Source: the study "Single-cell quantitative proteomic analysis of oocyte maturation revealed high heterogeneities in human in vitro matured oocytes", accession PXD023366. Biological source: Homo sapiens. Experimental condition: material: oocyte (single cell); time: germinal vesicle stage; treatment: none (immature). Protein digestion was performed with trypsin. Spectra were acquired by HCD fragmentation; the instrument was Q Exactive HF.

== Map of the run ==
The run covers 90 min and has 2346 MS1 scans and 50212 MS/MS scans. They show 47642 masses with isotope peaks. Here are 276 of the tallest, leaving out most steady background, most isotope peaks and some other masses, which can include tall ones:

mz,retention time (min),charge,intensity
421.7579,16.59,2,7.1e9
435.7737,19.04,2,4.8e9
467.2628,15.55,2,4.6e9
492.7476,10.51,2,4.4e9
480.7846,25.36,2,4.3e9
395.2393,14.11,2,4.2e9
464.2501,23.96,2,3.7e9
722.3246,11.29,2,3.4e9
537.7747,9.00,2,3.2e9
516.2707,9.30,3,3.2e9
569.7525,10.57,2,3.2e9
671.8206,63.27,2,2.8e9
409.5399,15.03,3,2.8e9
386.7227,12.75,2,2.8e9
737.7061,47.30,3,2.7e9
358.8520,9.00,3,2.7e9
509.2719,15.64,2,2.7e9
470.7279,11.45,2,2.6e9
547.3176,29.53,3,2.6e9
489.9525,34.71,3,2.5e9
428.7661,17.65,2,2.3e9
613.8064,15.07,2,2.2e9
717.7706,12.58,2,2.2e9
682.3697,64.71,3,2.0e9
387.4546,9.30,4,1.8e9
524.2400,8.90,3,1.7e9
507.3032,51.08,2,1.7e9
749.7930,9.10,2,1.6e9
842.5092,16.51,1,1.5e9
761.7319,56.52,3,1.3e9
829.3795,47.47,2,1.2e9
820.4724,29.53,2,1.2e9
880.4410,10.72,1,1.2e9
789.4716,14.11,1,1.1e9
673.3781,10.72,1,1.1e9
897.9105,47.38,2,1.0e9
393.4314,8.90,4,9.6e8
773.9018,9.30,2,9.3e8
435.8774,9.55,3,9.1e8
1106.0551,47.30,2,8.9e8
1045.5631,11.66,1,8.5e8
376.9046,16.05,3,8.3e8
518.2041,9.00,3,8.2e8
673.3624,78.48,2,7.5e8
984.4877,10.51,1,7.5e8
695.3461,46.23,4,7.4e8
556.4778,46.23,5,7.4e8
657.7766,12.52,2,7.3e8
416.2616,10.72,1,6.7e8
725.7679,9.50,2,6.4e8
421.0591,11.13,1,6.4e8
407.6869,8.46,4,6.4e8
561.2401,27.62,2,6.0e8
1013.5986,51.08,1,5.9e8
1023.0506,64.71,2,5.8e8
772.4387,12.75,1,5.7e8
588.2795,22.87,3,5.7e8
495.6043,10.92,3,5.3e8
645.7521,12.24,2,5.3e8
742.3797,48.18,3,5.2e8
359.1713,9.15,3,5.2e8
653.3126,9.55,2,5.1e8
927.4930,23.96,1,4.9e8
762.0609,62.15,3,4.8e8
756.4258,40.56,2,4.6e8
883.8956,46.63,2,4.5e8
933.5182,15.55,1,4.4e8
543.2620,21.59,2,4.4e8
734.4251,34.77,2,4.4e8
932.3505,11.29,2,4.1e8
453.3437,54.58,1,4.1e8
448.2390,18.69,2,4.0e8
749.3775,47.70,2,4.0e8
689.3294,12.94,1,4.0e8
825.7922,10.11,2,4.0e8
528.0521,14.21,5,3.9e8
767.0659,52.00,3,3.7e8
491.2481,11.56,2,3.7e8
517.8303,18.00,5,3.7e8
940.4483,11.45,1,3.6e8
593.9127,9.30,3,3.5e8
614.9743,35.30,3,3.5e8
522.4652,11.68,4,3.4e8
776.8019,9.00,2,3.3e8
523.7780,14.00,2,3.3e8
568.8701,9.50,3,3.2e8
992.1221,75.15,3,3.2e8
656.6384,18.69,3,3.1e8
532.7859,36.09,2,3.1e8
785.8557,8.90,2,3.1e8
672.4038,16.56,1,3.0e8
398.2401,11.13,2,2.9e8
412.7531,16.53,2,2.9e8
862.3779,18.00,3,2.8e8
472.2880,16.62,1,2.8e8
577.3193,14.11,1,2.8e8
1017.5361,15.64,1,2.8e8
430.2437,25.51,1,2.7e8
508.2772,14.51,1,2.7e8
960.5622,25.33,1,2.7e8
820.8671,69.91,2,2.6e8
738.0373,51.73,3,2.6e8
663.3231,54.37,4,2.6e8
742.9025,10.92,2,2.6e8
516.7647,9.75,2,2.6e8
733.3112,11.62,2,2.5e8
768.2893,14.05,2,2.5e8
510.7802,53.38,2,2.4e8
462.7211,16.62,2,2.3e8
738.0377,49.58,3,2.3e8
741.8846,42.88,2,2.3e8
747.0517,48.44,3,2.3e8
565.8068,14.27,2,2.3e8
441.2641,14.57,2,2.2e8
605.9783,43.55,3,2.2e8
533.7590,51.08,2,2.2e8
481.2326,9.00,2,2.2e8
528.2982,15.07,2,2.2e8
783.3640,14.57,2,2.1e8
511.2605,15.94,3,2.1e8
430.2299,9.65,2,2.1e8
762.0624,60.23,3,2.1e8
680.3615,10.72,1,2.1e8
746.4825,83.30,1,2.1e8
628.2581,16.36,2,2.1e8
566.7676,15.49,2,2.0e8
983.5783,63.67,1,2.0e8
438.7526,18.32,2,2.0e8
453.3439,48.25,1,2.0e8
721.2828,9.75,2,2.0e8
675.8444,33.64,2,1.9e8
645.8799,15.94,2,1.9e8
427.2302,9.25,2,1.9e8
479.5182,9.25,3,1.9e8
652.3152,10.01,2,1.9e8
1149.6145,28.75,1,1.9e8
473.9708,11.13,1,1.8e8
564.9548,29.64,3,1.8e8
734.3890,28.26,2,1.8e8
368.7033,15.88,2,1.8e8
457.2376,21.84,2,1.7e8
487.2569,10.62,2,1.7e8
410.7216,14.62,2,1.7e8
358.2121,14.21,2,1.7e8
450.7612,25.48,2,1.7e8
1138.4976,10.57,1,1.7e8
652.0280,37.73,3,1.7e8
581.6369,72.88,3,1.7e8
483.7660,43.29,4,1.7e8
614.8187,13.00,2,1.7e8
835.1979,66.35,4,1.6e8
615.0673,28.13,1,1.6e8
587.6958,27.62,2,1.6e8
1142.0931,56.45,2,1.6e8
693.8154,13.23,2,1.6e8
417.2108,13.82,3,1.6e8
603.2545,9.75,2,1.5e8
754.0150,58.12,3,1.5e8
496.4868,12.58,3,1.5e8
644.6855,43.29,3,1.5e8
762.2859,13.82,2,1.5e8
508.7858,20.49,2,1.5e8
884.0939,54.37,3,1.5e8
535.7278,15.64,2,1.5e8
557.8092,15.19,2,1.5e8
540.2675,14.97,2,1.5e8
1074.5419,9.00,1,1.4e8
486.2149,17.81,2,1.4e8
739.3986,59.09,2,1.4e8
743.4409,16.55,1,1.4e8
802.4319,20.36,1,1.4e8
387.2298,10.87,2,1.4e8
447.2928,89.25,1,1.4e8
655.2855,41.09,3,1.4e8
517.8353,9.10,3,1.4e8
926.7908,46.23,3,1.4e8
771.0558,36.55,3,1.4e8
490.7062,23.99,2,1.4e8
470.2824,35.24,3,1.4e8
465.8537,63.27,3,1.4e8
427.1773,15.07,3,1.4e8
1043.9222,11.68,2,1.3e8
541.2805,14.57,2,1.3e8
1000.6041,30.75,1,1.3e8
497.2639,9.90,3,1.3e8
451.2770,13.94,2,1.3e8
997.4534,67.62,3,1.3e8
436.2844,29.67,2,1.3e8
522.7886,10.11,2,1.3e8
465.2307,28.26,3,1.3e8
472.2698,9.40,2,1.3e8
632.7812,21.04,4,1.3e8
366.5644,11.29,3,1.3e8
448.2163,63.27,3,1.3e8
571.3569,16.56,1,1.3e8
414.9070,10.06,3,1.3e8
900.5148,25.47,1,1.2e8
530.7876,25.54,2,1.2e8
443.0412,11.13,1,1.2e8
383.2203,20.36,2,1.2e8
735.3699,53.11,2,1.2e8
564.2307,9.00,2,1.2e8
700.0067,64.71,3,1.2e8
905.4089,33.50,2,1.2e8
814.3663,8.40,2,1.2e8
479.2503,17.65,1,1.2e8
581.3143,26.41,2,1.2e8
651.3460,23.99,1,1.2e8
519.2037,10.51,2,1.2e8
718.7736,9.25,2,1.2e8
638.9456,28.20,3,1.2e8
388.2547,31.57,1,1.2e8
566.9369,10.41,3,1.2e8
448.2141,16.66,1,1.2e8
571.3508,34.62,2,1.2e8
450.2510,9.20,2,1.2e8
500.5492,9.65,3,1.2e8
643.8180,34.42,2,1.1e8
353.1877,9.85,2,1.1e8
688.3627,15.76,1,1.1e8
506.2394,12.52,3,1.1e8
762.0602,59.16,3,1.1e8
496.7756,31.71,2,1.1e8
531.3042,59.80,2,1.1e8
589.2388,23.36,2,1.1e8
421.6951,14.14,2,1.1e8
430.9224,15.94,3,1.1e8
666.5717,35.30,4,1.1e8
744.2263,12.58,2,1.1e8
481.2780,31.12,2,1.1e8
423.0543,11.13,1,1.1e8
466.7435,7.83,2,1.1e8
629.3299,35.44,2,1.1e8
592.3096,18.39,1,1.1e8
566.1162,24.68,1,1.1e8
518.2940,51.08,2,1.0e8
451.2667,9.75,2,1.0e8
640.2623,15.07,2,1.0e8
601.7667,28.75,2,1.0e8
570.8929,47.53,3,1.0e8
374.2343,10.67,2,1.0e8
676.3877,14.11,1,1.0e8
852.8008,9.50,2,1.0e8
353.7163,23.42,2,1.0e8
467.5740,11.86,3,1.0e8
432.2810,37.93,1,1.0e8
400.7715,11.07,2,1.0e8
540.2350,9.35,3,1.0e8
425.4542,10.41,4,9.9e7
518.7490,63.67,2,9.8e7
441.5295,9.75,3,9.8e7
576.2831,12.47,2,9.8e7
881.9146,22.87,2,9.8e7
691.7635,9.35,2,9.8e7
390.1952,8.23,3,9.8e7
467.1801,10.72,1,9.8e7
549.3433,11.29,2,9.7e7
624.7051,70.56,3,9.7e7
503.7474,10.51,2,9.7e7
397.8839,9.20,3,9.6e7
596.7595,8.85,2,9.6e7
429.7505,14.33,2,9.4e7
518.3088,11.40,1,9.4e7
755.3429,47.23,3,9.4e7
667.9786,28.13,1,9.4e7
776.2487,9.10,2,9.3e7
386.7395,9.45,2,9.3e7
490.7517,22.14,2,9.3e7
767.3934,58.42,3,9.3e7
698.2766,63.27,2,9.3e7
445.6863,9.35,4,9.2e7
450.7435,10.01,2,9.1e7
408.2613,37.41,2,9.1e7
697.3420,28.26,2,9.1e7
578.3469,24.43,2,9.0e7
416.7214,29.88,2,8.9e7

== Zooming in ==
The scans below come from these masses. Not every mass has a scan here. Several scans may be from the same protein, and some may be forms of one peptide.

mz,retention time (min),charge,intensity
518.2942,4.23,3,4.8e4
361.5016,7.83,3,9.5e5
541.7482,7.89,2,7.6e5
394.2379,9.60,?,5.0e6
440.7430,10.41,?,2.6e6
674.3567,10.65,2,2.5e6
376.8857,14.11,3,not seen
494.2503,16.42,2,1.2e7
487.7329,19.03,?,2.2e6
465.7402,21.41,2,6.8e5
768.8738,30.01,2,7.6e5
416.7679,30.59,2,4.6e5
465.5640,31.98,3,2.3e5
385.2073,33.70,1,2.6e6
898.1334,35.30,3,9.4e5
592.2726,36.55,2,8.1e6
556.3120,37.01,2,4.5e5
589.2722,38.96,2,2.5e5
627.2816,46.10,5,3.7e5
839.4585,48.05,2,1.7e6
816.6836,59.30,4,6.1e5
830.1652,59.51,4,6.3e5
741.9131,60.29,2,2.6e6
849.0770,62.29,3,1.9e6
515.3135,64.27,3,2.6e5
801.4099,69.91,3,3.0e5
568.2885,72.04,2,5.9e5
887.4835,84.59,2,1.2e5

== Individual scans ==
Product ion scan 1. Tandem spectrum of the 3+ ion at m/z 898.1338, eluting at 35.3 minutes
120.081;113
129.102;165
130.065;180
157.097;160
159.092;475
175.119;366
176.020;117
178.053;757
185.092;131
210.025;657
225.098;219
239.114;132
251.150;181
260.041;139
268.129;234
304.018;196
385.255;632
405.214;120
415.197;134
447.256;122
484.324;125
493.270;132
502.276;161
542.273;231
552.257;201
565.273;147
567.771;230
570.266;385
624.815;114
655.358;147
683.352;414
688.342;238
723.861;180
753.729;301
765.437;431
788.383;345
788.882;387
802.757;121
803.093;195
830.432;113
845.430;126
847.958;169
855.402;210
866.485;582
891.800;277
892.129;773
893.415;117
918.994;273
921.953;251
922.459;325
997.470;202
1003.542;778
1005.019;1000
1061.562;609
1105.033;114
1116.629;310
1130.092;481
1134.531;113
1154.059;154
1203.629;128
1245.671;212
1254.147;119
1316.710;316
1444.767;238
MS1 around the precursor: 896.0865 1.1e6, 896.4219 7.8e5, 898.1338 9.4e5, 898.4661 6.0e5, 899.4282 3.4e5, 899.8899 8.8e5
ID: SPTFHLGDAAHLQAEIHTGSHVPLR with an M+1 precursor, probability 0.99
From: Zona pellucida sperm-binding protein 3 (ZP3, P21754)
Identified fragments: 120.081 (immonium F), 157.097 (a(2)), 175.119 (y(1)), 185.092 (b(2)), 225.098 (int(SH)), 239.114 (int(HT)), 251.150 (int(HL)), 268.129 (b(3)-H2O), 385.255 (y(3)), 415.197 (b(4)-H2O), 484.324 (y(4)), 493.270 (y(9)-H2O^2), 502.276 (y(9)^2), 542.273 (a(5)), 552.257 (b(5)-H2O), 567.771 (b(11)^2), 570.266 (b(5)), 655.358 (a(6)), 683.352 (b(6)), 688.342 (b(13)^2), 723.861 (b(14)^2), 765.437 (y(7)), 788.383 (b(15)^2), 788.882 (b(15)^2 13C), 802.757 (y(22)^3), 803.093 (y(22)^3 13C), 847.958 (y(15)^2), 855.402 (b(8)), 866.485 (y(8)), 891.800 (precursor-H2O^3), 892.129 (precursor-NH3^3), 918.994 (y(17)^2), 997.470 (b(10)), 1003.542 (y(9)), 1005.019 (y(19)^2), 1061.562 (y(20)^2), 1116.629 (y(10)), 1130.092 (y(21)^2), 1134.531 (b(11)), 1154.059 (b(22)^2), 1203.629 (y(22)^2), 1245.671 (y(11)), 1254.147 (y(23)^2), 1316.710 (y(12)), 1444.767 (y(13))

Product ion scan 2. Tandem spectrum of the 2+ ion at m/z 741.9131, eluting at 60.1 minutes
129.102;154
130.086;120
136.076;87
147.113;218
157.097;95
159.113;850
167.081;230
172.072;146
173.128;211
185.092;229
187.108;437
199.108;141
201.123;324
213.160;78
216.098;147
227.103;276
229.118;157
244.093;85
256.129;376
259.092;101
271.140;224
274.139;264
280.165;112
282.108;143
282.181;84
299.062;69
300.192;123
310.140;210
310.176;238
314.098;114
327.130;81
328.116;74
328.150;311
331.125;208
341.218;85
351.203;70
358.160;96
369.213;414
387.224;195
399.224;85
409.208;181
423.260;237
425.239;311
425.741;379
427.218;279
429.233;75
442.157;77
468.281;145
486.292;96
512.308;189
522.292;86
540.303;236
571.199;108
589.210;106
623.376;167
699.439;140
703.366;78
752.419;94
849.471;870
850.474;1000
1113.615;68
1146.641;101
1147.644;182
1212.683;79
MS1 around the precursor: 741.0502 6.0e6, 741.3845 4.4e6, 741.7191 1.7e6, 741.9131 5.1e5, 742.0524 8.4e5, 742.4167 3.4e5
ID: NGVVDADIPALLGTK, probability 0.90
From: NACHT, LRR and PYD domains-containing protein 4 (NLRP4, Q96MN2)
Identified fragments: 129.102 (y(1)-H2O), 130.086 (y(1)-NH3), 147.113 (y(1)), 172.072 (b(2)), 271.140 (b(3)), 341.218 (y(7)-H2O^2), 699.439 (y(7)), 1113.615 (y(11)), 1212.683 (y(12))

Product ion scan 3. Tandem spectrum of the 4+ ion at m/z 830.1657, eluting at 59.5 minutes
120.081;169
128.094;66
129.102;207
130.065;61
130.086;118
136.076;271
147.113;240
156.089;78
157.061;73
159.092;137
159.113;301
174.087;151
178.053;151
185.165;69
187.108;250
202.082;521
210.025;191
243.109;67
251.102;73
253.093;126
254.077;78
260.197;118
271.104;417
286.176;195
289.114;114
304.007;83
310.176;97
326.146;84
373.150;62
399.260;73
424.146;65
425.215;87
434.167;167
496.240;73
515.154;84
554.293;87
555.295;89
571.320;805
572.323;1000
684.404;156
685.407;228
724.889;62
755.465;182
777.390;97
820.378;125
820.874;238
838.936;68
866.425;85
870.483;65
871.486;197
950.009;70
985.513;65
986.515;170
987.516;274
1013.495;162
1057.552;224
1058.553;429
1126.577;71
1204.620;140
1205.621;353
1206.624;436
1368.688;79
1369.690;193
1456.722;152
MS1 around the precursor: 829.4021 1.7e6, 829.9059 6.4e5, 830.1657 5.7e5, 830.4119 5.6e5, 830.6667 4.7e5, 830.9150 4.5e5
ID: SVVLMSHLGRPDGVPM[Oxidation]PDKYSLEPVAVELK with a calcium ion in place of two protons (+37.947 Da); the site is not settled, probability 0.35; else anything else, probability 0.65
From: Phosphoglycerate kinase 1 (PGK1, P00558), if the peptide is right
Identified fragments: 129.102 (y(1)-H2O), 130.086 (y(1)-NH3), 136.076 (immonium Y), 147.113 (y(1)), 159.113 (a(2)), 187.108 (b(2)), 260.197 (y(2)), 286.176 (b(3)), 399.260 (b(4)), 724.889 (b(14)^2), 755.465 (y(7)), 1013.495 (y(18)^2)

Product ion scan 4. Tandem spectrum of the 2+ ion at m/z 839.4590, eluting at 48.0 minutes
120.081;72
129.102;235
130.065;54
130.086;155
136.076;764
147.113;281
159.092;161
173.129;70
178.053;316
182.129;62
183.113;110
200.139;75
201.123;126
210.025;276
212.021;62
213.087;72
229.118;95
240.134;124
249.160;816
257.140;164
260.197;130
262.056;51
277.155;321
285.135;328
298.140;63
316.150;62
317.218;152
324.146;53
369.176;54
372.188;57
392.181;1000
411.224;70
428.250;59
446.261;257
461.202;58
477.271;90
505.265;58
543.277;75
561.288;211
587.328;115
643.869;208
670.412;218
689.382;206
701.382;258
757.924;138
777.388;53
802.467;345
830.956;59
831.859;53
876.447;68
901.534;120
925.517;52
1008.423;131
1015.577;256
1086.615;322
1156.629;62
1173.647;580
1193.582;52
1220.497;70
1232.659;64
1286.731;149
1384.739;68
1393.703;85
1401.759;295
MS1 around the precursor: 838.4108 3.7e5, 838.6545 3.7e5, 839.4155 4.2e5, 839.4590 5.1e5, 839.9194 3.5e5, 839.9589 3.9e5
ID: YLDLSANVLKDEGLK, probability 0.99
From: NACHT, LRR and PYD domains-containing protein 4 (NLRP4, Q96MN2)
Identified fragments: 129.102 (y(1)-H2O), 130.086 (y(1)-NH3), 136.076 (immonium Y), 147.113 (y(1)), 173.129 (int(LS-CO)), 183.113 (int(LS-H2O)), 201.123 (int(LS)), 229.118 (int(LD)), 249.160 (a(2)), 260.197 (y(2)), 277.155 (b(2)), 298.140 (int(DLS-H2O)), 316.150 (int(DLS)), 317.218 (y(3)), 372.188 (int(SANV)), 392.181 (b(3)), 428.250 (y(4)-H2O), 446.261 (y(4)), 477.271 (a(4)), 505.265 (b(4)), 543.277 (y(5)-H2O), 561.288 (y(5)), 587.328 (y(11)^2), 643.869 (y(12)^2), 689.382 (y(6)), 701.382 (y(13)^2), 757.924 (y(14)^2), 802.467 (y(7)), 876.447 (b(8)), 901.534 (y(8)), 1015.577 (y(9)), 1086.615 (y(10)), 1156.629 (y(11)-NH3), 1173.647 (y(11)), 1232.659 (b(11)), 1286.731 (y(12)), 1384.739 (y(13)-NH3), 1401.759 (y(13))
Likely also present: HFTVMNYDPDVVLK/2 at m/z 839.42, with 285.135 (b(2)), 670.412 (y(6)), 1008.423 (b(8)), 1193.582 (y(10)), 1220.497 (b(10)), 1393.703 (y(12))

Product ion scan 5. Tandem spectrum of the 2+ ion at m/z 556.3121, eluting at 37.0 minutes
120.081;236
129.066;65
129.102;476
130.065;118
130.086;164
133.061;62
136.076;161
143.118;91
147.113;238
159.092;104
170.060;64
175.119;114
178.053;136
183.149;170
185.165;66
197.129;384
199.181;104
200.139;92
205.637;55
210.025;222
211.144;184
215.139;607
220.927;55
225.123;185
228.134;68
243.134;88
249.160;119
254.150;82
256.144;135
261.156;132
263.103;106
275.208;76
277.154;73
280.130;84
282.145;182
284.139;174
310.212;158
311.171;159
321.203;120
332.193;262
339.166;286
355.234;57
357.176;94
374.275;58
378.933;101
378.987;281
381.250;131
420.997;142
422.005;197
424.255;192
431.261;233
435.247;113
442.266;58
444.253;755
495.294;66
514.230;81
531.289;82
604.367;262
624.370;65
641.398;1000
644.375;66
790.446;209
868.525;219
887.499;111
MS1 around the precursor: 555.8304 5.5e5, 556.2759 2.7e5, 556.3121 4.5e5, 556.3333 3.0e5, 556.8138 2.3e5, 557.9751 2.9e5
ID: [Gln->pyro-Glu]-QIPWTEVKK, probability 0.99
From: NACHT, LRR and PYD domains-containing protein 4 (NLRP4, Q96MN2)
Identified fragments: 129.102 (y(1)-H2O), 130.086 (y(1)-NH3), 147.113 (y(1)), 159.092 (immonium W), 197.129 (a(2)), 225.123 (b(2)), 275.208 (y(2)), 374.275 (y(3)), 435.247 (y(7)-H2O^2), 444.253 (y(7)^2), 514.230 (int(PWTE)), 604.367 (y(5)), 790.446 (y(6)), 887.499 (y(7))
Likely also present: ELGGIPIVANK/2 at m/z 555.83, with 243.134 (b(2)), 261.156 (y(2)), 332.193 (y(3)), 357.176 (b(4)), 431.261 (y(4)), 641.398 (y(6)), 868.525 (y(9))

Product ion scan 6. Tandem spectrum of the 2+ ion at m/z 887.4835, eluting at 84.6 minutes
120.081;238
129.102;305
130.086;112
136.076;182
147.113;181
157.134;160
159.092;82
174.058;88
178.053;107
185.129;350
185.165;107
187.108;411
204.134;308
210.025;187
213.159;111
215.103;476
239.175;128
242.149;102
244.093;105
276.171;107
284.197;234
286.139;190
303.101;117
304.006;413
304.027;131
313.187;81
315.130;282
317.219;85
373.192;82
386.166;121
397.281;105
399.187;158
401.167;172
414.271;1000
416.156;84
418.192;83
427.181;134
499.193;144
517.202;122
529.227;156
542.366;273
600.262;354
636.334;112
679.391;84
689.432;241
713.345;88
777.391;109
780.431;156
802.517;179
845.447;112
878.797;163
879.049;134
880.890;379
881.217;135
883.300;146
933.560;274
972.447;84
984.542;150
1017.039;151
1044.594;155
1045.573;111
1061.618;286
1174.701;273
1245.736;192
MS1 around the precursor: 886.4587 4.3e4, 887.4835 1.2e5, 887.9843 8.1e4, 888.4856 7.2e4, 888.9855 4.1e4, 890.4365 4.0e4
ID: DVADQALQMLFKPLGK, probability 0.99
From: Protein PAT1 homolog 2 (PATL2, C9JE40)
Identified fragments: 120.081 (immonium F), 129.102 (y(1)-H2O), 130.086 (y(1)-NH3), 147.113 (y(1)), 157.134 (int(AL-CO)), 185.129 (int(AL)), 187.108 (a(2)), 204.134 (y(2)), 215.103 (b(2)), 242.149 (int(LQ)), 244.093 (int(DQ)), 276.171 (int(FK)), 286.139 (b(3)), 313.187 (int(QAL)), 315.130 (int(ADQ)), 317.219 (y(3)), 373.192 (int(LQM)), 386.166 (int(ADQA)), 401.167 (b(4)), 414.271 (y(4)), 529.227 (b(5)), 542.366 (y(5)), 600.262 (b(6)), 689.432 (y(6)), 713.345 (b(7)), 780.431 (y(14)^2), 802.517 (y(7)), 933.560 (y(8)), 972.447 (b(9)), 1044.594 (y(9)-NH3), 1061.618 (y(9)), 1174.701 (y(10)), 1245.736 (y(11))

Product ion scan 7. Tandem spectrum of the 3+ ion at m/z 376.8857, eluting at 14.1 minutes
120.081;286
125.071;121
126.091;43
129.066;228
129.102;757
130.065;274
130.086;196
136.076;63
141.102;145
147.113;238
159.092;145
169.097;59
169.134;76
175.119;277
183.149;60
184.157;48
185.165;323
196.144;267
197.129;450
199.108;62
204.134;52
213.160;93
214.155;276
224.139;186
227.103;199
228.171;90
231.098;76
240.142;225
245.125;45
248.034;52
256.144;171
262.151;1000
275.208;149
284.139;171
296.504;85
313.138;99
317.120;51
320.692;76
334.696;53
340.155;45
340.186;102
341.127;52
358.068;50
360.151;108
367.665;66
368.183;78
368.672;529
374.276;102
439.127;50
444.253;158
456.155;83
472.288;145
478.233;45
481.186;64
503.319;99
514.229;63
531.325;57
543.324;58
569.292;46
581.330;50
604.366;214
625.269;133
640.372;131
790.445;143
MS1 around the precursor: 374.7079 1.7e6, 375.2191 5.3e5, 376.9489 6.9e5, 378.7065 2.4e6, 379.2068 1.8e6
Against scan 5, the neutral mass is about 17.03 Da heavier. Recurring here: scan 5's y(1), y(2), y(3), y(5), y(6) and y(7)^2.
ID: QIPWTEVKK, probability 0.99
From: NACHT, LRR and PYD domains-containing protein 4 (NLRP4, Q96MN2)
Identified fragments: 129.102 (y(1)-H2O), 130.086 (y(1)-NH3), 147.113 (y(1)), 159.092 (immonium W), 214.155 (a(2)), 224.139 (b(2)-H2O), 275.208 (y(2)), 296.504 (y(7)^3), 374.276 (y(3)), 444.253 (y(7)^2), 503.319 (y(4)), 604.366 (y(5)), 790.445 (y(6))

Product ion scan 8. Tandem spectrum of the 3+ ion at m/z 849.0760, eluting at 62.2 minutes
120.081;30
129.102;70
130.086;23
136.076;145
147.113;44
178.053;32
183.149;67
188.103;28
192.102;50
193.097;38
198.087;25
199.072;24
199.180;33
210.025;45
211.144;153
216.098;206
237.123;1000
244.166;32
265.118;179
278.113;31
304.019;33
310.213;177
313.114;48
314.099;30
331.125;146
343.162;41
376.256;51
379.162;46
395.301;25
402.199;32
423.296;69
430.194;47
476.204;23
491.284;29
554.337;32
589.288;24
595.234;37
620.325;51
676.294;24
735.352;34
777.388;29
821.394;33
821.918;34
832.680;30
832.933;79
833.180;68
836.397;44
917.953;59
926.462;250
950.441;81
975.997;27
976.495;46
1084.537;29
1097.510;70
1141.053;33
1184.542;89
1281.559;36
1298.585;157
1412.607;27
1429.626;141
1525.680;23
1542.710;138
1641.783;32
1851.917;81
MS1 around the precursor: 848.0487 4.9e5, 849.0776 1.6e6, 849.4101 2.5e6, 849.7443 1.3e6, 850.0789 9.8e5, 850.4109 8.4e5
ID: TYNTDVPLVLMNSFNTDEDTKK, probability 0.99
From: UTP--glucose-1-phosphate uridylyltransferase (UGP2, Q16851)
Identified fragments: 120.081 (immonium F), 129.102 (y(1)-H2O), 130.086 (y(1)-NH3), 136.076 (immonium Y), 147.113 (y(1)), 183.149 (int(PL-CO)), 188.103 (int(NT-CO)), 198.087 (int(NT-H2O)), 211.144 (int(PL)), 216.098 (int(NT)), 237.123 (a(2)), 265.118 (b(2)), 278.113 (int(YN)), 310.213 (int(VPL)), 313.114 (int(NTD-H2O)), 331.125 (int(NTD)), 376.256 (y(3)), 379.162 (b(3)), 423.296 (int(PLVL)), 430.194 (int(NTDV)), 491.284 (y(4)), 554.337 (int(PLVLM)), 595.234 (b(5)), 620.325 (y(5)), 676.294 (b(6)-H2O), 735.352 (y(6)), 821.394 (y(14)^2), 836.397 (y(7)), 917.953 (y(16)-NH3^2), 926.462 (y(16)^2), 950.441 (y(8)), 975.997 (y(17)^2), 976.495 (y(17)^2 13C), 1097.510 (y(9)), 1141.053 (y(20)^2), 1184.542 (y(10)), 1281.559 (y(11)-NH3), 1298.585 (y(11)), 1412.607 (y(12)-NH3), 1429.626 (y(12)), 1525.680 (y(13)-NH3), 1542.710 (y(13)), 1641.783 (y(14)), 1851.917 (y(16))

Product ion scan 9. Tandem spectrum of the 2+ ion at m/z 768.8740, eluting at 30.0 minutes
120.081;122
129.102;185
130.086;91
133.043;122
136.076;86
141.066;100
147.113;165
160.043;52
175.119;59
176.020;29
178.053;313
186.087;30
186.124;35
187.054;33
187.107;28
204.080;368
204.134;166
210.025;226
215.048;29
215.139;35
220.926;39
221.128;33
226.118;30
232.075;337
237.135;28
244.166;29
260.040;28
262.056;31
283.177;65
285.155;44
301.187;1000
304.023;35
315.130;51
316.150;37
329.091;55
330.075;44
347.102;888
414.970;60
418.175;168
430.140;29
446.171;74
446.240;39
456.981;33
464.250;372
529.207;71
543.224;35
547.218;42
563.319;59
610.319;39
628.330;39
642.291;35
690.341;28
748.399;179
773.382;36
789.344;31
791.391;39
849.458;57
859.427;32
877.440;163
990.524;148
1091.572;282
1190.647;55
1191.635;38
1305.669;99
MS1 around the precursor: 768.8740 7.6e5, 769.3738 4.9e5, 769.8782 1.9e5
ID: C[Carbamidomethyl]ADVTLEGQVYPGK, probability 0.99
From: LRP chaperone MESD (MESD, Q14696)
Identified fragments: 129.102 (y(1)-H2O), 130.086 (y(1)-NH3), 133.043 (a(1)), 136.076 (immonium Y), 147.113 (y(1)), 186.087 (int(GQ)), 186.124 (y(2)-H2O), 187.107 (y(2)-NH3), 204.080 (a(2)), 204.134 (y(2)), 215.139 (int(TL)), 232.075 (b(2)), 283.177 (y(3)-H2O), 285.155 (int(GQV)), 301.187 (y(3)), 315.130 (int(EGQ)), 316.150 (int(DVT)), 329.091 (b(3)-H2O), 347.102 (b(3)), 418.175 (a(4)), 446.171 (b(4)), 446.240 (y(4)-H2O), 464.250 (y(4)), 529.207 (b(5)-H2O), 547.218 (b(5)), 563.319 (y(5)), 642.291 (b(6)-H2O), 748.399 (y(7)), 789.344 (b(7)), 859.427 (y(8)-H2O), 877.440 (y(8)), 990.524 (y(9)), 1091.572 (y(10)), 1190.647 (y(11)), 1305.669 (y(12))

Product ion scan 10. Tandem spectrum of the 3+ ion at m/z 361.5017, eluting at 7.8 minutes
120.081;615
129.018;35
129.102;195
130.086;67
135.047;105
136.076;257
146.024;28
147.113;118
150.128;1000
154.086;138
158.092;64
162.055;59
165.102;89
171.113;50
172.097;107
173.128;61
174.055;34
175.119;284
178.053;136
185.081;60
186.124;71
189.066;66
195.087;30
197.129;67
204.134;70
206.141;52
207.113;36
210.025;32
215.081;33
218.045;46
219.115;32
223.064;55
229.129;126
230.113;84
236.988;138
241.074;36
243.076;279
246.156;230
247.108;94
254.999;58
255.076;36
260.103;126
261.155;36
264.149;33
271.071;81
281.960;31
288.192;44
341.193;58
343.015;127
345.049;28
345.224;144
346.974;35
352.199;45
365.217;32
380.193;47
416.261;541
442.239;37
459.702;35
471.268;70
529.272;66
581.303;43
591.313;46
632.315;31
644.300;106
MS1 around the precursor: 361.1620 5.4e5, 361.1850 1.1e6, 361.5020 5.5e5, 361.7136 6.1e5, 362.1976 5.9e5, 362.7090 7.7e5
ID: FQYDSTHGK, probability 0.90
From: Glyceraldehyde-3-phosphate dehydrogenase (GAPDH, P04406)
Identified fragments: 120.081 (immonium F), 129.102 (y(1)-H2O), 130.086 (y(1)-NH3), 136.076 (immonium Y), 147.113 (y(1)), 186.124 (y(2)-H2O), 204.134 (y(2)), 341.193 (y(3)), 442.239 (y(4)), 459.702 (y(8)-NH3^2), 529.272 (y(5)), 644.300 (y(6))

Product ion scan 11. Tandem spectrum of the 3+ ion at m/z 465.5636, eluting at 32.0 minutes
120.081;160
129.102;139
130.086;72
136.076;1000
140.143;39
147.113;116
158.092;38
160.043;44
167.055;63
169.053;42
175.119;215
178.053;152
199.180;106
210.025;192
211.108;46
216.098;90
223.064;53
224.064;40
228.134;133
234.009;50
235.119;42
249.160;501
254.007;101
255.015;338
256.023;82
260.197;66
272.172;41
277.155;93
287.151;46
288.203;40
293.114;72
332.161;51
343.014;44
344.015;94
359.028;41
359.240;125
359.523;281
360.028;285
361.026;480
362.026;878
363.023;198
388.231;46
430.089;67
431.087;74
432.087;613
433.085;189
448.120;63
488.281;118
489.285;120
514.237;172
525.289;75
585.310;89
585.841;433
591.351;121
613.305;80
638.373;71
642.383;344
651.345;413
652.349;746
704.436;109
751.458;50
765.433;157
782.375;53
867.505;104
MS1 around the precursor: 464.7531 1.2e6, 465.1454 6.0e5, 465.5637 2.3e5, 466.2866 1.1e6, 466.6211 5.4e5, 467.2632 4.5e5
ID: NRENVMEDFLK, probability 0.90
From: 6-phosphofructo-2-kinase/fructose-2,6-bisphosphatase 2 (PFKFB2, O60825)
Identified fragments: 120.081 (immonium F), 129.102 (y(1)-H2O), 130.086 (y(1)-NH3), 147.113 (y(1)), 260.197 (y(2)), 514.237 (b(4)), 585.310 (a(5)), 613.305 (b(5)), 782.375 (y(6))

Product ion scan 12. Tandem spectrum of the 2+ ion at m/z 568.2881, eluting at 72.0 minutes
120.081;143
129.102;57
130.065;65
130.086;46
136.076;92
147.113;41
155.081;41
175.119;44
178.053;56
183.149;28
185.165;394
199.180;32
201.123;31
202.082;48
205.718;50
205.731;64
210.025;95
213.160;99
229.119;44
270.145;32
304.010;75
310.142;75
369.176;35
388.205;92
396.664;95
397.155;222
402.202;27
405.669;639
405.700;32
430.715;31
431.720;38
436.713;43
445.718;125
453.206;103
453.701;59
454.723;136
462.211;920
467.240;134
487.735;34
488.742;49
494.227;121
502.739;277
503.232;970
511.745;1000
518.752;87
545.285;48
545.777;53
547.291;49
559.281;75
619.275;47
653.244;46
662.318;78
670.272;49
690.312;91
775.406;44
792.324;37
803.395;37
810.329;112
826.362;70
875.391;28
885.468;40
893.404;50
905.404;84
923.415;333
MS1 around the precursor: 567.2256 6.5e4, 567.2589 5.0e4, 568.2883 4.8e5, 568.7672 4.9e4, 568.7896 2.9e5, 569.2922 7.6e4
ID: VLPGVDALSNI with a calcium ion in place of two protons (+37.947 Da) (unlocalised), probability 0.75; else anything else, probability 0.25
From: Phosphoglycerate kinase 1 (PGK1, P00558), if the peptide is right
Identified fragments: 185.165 (a(2)), 213.160 (b(2)), 229.119 (y(2)-NH3), 559.281 (precursor-H2O^2), 619.275 (b(6)), 653.244 (y(6)-NH3), 662.318 (a(7)), 670.272 (y(6)), 690.312 (b(7)), 775.406 (a(8)), 803.395 (b(8)), 826.362 (y(8)), 905.404 (y(9)-H2O), 923.415 (y(9))

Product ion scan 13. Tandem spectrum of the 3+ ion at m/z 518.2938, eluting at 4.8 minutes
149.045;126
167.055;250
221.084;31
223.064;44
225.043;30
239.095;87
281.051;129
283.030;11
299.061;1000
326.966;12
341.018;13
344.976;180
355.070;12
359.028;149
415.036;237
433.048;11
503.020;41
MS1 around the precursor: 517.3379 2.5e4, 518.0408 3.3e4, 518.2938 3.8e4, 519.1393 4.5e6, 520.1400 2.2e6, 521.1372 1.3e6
ID: unknown

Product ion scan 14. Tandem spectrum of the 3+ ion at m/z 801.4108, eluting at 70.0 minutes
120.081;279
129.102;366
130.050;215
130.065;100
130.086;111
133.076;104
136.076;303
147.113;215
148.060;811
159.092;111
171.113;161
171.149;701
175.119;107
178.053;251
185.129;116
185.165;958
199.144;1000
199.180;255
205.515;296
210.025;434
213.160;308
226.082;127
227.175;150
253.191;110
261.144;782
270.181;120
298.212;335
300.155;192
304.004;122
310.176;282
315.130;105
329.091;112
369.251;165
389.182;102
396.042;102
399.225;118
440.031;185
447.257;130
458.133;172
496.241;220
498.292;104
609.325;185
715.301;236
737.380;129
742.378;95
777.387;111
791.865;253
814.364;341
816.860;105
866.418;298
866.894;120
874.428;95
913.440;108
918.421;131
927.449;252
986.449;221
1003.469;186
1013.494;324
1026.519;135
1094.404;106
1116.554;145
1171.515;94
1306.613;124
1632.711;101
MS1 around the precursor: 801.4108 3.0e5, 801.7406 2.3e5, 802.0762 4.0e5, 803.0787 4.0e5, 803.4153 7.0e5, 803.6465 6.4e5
ID: VVVAENFDEIVNNENKDVLIE, probability 0.90
From: Protein disulfide-isomerase A3 (PDIA3, P30101)
Identified fragments: 120.081 (immonium F), 130.050 (y(1)-H2O), 148.060 (y(1)), 171.149 (a(2)), 199.144 (b(2)), 261.144 (y(2)), 270.181 (int(VVA)), 298.212 (b(3)), 300.155 (int(VAE)), 315.130 (int(AEN)), 369.251 (b(4)), 399.225 (int(VVAE)), 498.292 (b(5)), 742.378 (b(7)-NH3), 874.428 (b(8)), 986.449 (b(9)-NH3), 1003.469 (b(9)), 1116.554 (b(10))

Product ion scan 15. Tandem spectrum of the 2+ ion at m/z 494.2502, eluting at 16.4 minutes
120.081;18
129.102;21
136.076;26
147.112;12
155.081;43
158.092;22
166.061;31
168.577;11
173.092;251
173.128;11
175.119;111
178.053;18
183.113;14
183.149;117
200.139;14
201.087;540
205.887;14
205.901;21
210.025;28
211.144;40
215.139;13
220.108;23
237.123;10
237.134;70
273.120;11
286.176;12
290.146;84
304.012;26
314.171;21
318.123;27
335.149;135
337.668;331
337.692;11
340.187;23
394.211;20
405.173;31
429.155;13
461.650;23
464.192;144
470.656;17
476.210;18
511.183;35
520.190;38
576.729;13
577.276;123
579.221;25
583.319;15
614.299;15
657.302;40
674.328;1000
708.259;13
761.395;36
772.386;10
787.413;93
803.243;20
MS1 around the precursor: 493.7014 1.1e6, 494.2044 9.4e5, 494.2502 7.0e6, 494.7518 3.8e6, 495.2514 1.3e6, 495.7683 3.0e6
ID: AEIPIEC[Carbamidomethyl]R, probability 0.99
From: Zona pellucida sperm-binding protein 3 (ZP3, P21754)
Identified fragments: 158.092 (y(1)-NH3), 173.092 (a(2)), 175.119 (y(1)), 183.149 (int(IP-CO)), 201.087 (b(2)), 211.144 (int(IP)), 286.176 (a(3)), 314.171 (b(3)), 318.123 (y(2)-NH3), 335.149 (y(2)), 337.668 (y(5)^2), 340.187 (int(EIP)), 394.211 (y(6)^2), 464.192 (y(3)), 577.276 (y(4)), 657.302 (y(5)-NH3), 674.328 (y(5)), 787.413 (y(6))

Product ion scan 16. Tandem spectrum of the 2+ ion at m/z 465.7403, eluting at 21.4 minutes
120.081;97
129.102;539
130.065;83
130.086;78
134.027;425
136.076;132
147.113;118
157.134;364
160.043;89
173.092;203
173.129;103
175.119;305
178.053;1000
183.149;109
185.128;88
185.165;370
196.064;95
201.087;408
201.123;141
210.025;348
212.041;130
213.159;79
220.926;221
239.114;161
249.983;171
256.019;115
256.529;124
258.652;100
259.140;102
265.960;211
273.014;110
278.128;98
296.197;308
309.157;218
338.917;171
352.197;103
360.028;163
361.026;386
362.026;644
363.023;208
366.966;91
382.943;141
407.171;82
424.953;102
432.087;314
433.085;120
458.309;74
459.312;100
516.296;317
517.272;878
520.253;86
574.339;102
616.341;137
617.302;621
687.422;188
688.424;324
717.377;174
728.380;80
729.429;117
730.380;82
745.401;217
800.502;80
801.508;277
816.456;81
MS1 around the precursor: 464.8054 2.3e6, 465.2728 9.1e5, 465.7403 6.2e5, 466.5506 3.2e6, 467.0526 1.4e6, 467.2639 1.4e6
Against scan 15, the neutral mass is about 57.02 Da lighter. Shared peaks include scan 15's b(2) and y(1). Moved by the same mass, divided by the ion's charge: scan 15's y(2) to 278.128, y(3) to 407.171, y(4) to 520.253, y(5) to 617.302, y(5)^2 to 309.157.
ID: AEIPIECR, probability 0.99
From: Zona pellucida sperm-binding protein 3 (ZP3, P21754)
Identified fragments: 173.092 (a(2)), 175.119 (y(1)), 201.087 (b(2)), 278.128 (y(2)), 309.157 (y(5)^2), 407.171 (y(3)), 520.253 (y(4)), 617.302 (y(5))

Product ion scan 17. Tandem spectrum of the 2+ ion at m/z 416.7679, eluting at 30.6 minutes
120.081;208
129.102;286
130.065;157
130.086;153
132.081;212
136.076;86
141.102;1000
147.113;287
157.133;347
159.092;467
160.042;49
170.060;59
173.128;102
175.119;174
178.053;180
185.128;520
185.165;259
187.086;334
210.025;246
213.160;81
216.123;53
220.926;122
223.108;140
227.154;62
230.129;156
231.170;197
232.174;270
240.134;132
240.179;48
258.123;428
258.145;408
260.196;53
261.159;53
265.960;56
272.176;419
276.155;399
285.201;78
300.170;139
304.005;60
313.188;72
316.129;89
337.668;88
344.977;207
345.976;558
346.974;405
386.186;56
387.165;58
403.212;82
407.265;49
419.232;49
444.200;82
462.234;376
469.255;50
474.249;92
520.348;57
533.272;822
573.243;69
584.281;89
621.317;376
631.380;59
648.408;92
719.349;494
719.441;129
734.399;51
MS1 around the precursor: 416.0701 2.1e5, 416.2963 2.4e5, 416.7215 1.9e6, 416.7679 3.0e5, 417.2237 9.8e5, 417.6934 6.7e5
ID: LAQLFIK, probability 0.95
From: Kalirin (KALRN, O60229) (or a close relative)
Identified fragments: 120.081 (immonium F), 129.102 (y(1)-H2O), 130.086 (y(1)-NH3), 147.113 (y(1)), 157.133 (a(2)), 185.128 (b(2)), 260.196 (y(2)), 313.188 (b(3)), 407.265 (y(3)), 520.348 (y(4)), 631.380 (y(5)-NH3), 648.408 (y(5)), 719.441 (y(6))

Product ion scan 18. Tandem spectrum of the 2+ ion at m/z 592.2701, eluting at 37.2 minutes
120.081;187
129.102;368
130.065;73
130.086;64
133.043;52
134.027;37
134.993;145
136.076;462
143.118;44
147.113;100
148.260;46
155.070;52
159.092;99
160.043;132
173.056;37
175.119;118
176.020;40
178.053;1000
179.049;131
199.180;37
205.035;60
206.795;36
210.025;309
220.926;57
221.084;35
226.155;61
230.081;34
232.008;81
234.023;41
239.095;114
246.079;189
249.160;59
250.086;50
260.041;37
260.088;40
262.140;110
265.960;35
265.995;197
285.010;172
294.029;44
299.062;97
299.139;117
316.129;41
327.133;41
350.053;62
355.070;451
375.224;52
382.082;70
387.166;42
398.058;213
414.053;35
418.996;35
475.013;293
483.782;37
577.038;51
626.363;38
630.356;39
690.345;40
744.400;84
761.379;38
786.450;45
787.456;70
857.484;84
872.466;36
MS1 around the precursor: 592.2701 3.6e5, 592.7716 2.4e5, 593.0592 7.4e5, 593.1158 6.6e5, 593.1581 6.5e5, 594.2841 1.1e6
ID: DGSYAWEIKD, probability 0.65; else anything else, probability 0.35
From: LRP chaperone MESD (MESD, Q14696), if the peptide is right
Identified fragments: 136.076 (immonium Y), 159.092 (immonium W), 173.056 (b(2)), 260.088 (b(3)), 262.140 (y(2)), 375.224 (y(3)), 690.345 (y(5)), 761.379 (y(6))

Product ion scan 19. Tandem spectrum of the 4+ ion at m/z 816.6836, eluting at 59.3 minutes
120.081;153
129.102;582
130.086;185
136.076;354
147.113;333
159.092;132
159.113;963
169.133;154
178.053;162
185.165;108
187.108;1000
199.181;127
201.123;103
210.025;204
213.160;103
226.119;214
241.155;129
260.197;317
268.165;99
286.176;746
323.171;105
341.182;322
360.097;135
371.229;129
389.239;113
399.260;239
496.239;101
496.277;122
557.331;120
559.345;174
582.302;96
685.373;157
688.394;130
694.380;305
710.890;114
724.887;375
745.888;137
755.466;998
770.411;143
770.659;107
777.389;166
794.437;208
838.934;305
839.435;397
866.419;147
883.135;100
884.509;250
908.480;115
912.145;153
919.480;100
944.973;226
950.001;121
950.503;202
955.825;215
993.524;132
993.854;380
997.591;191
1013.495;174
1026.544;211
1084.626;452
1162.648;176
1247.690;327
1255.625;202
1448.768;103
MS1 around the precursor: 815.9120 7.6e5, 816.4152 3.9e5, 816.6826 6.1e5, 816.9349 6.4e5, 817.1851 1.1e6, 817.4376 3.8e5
ID: SVVLMSHLGRPDGVPMPDKYSLEPVAVELK, probability 0.99
From: Phosphoglycerate kinase 1 (PGK1, P00558)
Identified fragments: 129.102 (y(1)-H2O), 130.086 (y(1)-NH3), 136.076 (immonium Y), 147.113 (y(1)), 159.113 (a(2)), 185.165 (int(VL-CO)), 187.108 (b(2)), 201.123 (int(SL)), 213.160 (int(VL)), 260.197 (y(2)), 268.165 (b(3)-H2O), 286.176 (b(3)), 341.182 (int(PDK)), 371.229 (y(3)-H2O), 389.239 (y(3)), 399.260 (b(4)), 496.277 (int(PVAVE)), 559.345 (y(5)), 688.394 (y(12)^2), 724.887 (b(14)^2), 755.466 (y(7)), 794.437 (y(14)^2), 838.934 (b(16)^2), 839.435 (b(16)^2 13C), 883.135 (y(24)^3), 884.509 (y(8)), 908.480 (y(16)^2), 912.145 (y(25)^3), 944.973 (b(18)^2), 955.825 (y(26)^3), 993.524 (y(27)^3), 993.854 (y(27)^3 13C), 997.591 (y(9)), 1026.544 (y(28)^3), 1084.626 (y(10)), 1247.690 (y(11)), 1448.768 (b(14))

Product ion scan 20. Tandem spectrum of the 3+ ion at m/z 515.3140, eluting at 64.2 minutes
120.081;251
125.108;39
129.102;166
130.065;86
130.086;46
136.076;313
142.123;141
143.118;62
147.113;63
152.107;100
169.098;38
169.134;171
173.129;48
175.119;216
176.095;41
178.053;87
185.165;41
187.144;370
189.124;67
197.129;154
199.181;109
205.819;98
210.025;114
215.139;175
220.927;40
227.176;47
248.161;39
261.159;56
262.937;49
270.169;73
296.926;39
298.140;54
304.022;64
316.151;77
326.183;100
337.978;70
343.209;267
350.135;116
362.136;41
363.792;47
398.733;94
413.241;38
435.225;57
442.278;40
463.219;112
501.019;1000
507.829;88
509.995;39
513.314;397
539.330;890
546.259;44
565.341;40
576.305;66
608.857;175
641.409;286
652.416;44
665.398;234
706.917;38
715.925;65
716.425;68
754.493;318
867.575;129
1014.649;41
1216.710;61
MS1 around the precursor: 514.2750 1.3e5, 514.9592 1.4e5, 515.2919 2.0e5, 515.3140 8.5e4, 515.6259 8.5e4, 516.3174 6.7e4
ID: LTLSDFLIKPIQR, probability 0.99
From: Kalirin (KALRN, O60229)
Identified fragments: 120.081 (immonium F), 175.119 (y(1)), 187.144 (a(2)), 197.129 (b(2)-H2O), 215.139 (b(2)), 298.140 (int(LSD-H2O)), 316.151 (int(LSD)), 350.135 (int(SDF)), 463.219 (int(LSDF)), 507.829 (y(8)^2), 513.314 (y(4)), 565.341 (y(9)^2), 608.857 (y(10)^2), 641.409 (y(5)), 665.398 (y(11)^2), 706.917 (y(12)-H2O^2), 715.925 (y(12)^2), 716.425 (y(12)^2 13C), 754.493 (y(6)), 867.575 (y(7)), 1014.649 (y(8)), 1216.710 (y(10))

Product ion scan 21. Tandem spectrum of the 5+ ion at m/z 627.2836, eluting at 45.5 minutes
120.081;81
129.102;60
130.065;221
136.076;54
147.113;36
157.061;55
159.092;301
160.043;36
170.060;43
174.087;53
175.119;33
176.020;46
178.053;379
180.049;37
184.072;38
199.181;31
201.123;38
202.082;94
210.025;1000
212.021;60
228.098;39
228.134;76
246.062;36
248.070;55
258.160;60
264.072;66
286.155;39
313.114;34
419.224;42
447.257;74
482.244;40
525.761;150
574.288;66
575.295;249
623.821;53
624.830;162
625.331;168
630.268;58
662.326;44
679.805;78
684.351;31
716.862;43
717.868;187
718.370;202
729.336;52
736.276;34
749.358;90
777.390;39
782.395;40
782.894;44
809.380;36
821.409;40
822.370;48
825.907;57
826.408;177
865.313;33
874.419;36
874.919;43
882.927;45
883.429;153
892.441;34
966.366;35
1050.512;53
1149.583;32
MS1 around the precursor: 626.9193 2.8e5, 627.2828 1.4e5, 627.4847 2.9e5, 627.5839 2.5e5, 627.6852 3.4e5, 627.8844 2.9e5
ID: unknown

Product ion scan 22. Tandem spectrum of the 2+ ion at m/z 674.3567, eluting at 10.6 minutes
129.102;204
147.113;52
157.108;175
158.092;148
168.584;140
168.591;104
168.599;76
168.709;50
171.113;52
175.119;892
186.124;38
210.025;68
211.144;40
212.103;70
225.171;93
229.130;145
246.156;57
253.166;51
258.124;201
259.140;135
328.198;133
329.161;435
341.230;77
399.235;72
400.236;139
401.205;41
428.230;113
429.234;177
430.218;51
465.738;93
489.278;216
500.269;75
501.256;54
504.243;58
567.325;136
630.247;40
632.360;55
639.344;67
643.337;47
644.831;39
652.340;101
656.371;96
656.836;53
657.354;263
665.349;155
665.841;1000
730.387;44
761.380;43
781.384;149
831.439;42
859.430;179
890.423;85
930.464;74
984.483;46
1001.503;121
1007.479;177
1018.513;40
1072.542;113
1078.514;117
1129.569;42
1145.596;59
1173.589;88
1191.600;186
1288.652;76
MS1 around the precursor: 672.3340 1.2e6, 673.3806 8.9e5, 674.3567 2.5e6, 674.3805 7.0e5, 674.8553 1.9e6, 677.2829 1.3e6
ID: RLAPEYEAAATR, probability 0.99
From: Protein disulfide-isomerase A3 (PDIA3, P30101)
Identified fragments: 157.108 (y(1)-H2O), 158.092 (y(1)-NH3), 175.119 (y(1)), 253.166 (b(2)-NH3), 259.140 (y(2)-NH3), 341.230 (b(3)), 430.218 (b(7)^2), 465.738 (b(8)^2), 489.278 (y(5)), 501.256 (b(9)^2), 504.243 (y(9)^2), 567.325 (b(5)), 665.349 (precursor-H2O^2), 665.841 (precursor-NH3^2), 730.387 (b(6)), 781.384 (y(7)), 831.439 (a(7)), 859.430 (b(7)), 930.464 (b(8)), 984.483 (b(9)-NH3), 1001.503 (b(9)), 1007.479 (y(9)), 1072.542 (b(10)), 1078.514 (y(10)), 1145.596 (a(11)), 1173.589 (b(11)), 1191.600 (y(11))

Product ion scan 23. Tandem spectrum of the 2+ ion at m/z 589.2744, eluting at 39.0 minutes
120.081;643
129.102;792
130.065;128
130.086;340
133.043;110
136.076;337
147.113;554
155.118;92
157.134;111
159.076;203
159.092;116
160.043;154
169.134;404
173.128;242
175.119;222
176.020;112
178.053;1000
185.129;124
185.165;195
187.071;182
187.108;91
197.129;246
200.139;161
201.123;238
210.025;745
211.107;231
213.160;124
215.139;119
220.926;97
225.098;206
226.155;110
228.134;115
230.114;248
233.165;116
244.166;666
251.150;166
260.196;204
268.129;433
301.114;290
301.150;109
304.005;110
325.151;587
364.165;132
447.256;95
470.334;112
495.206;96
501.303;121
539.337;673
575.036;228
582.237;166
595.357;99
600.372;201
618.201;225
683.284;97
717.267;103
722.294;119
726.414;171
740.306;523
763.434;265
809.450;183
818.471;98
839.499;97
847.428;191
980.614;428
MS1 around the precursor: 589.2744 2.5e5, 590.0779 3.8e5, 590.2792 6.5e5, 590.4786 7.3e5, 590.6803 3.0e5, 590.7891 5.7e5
ID: LN[Ammonia-loss]GGLGTSMGC[Carbamidomethyl]K, probability 0.65; else anything else, probability 0.35
From: UTP--glucose-1-phosphate uridylyltransferase (UGP2, Q16851), if the peptide is right
Identified fragments: 129.102 (y(1)-H2O), 130.086 (y(1)-NH3), 133.043 (immonium C(cam)), 147.113 (y(1)), 211.107 (b(2)), 228.134 (int(GGL)), 268.129 (b(3)), 325.151 (b(4)), 364.165 (y(3)), 495.206 (y(4)), 582.237 (y(5)), 683.284 (y(6)), 722.294 (y(7)-H2O), 740.306 (y(7))

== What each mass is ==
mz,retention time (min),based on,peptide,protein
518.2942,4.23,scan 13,unknown,-
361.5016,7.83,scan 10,FQYDSTHGK,GAPDH
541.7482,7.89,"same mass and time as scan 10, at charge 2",FQYDSTHGK,GAPDH
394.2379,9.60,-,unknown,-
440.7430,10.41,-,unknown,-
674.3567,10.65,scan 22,RLAPEYEAAATR,PDIA3
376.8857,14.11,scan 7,QIPWTEVKK,NLRP4
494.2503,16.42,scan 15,AEIPIEC[Carbamidomethyl]R,ZP3
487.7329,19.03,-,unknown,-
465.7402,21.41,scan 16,AEIPIECR,ZP3
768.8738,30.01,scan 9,C[Carbamidomethyl]ADVTLEGQVYPGK,MESD
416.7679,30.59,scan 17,LAQLFIK,KALRN (or a close relative)
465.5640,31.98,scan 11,NRENVMEDFLK,PFKFB2
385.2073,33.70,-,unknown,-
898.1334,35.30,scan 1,SPTFHLGDAAHLQAEIHTGSHVPLR with an M+1 precursor,ZP3
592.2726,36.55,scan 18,DGSYAWEIKD (uncertain),"MESD, if the peptide is right"
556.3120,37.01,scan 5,[Gln->pyro-Glu]-QIPWTEVKK,NLRP4
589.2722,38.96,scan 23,LN[Ammonia-loss]GGLGTSMGC[Carbamidomethyl]K (uncertain),"UGP2, if the peptide is right"
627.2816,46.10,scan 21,unknown,-
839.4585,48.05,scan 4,YLDLSANVLKDEGLK,NLRP4
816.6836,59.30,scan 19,SVVLMSHLGRPDGVPMPDKYSLEPVAVELK,PGK1
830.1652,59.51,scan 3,SVVLMSHLGRPDGVPM[Oxidation]PDKYSLEPVAVELK + a calcium ion in place of two protons (+37.947 Da) (site open) (only a guess),"PGK1, if the peptide is right"
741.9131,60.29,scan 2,NGVVDADIPALLGTK,NLRP4
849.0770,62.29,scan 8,TYNTDVPLVLMNSFNTDEDTKK,UGP2
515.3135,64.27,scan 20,LTLSDFLIKPIQR,KALRN
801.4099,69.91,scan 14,VVVAENFDEIVNNENKDVLIE,PDIA3
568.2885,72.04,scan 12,"VLPGVDALSNI and a calcium ion in place of two protons (+37.947 Da), position not fixed by the fragments (uncertain)","PGK1, if the peptide is right"
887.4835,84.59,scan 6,DVADQALQMLFKPLGK,PATL2

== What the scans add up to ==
- Scans 1, 15 and 16: 2 peptides of Zona pellucida sperm-binding protein 3 (ZP3, P21754). These scans cover residues 134-141 and 187-211 of its 424 residues.
- Scans 2, 4, 5 and 7: 3 peptides of NACHT, LRR and PYD domains-containing protein 4 (NLRP4, Q96MN2). These scans cover residues 41-49, 422-436 and 811-825 of its 994 residues.
- Scans 14 and 22: 2 peptides of Protein disulfide-isomerase A3 (PDIA3, P30101). These scans cover residues 62-73 and 380-400 of its 505 residues.
- Scans 17 and 20: 2 peptides of Kalirin (KALRN, O60229). These scans cover residues 2004-2010 and 2050-2062 of its 2986 residues. 1 of the peptides could also come from a close relative.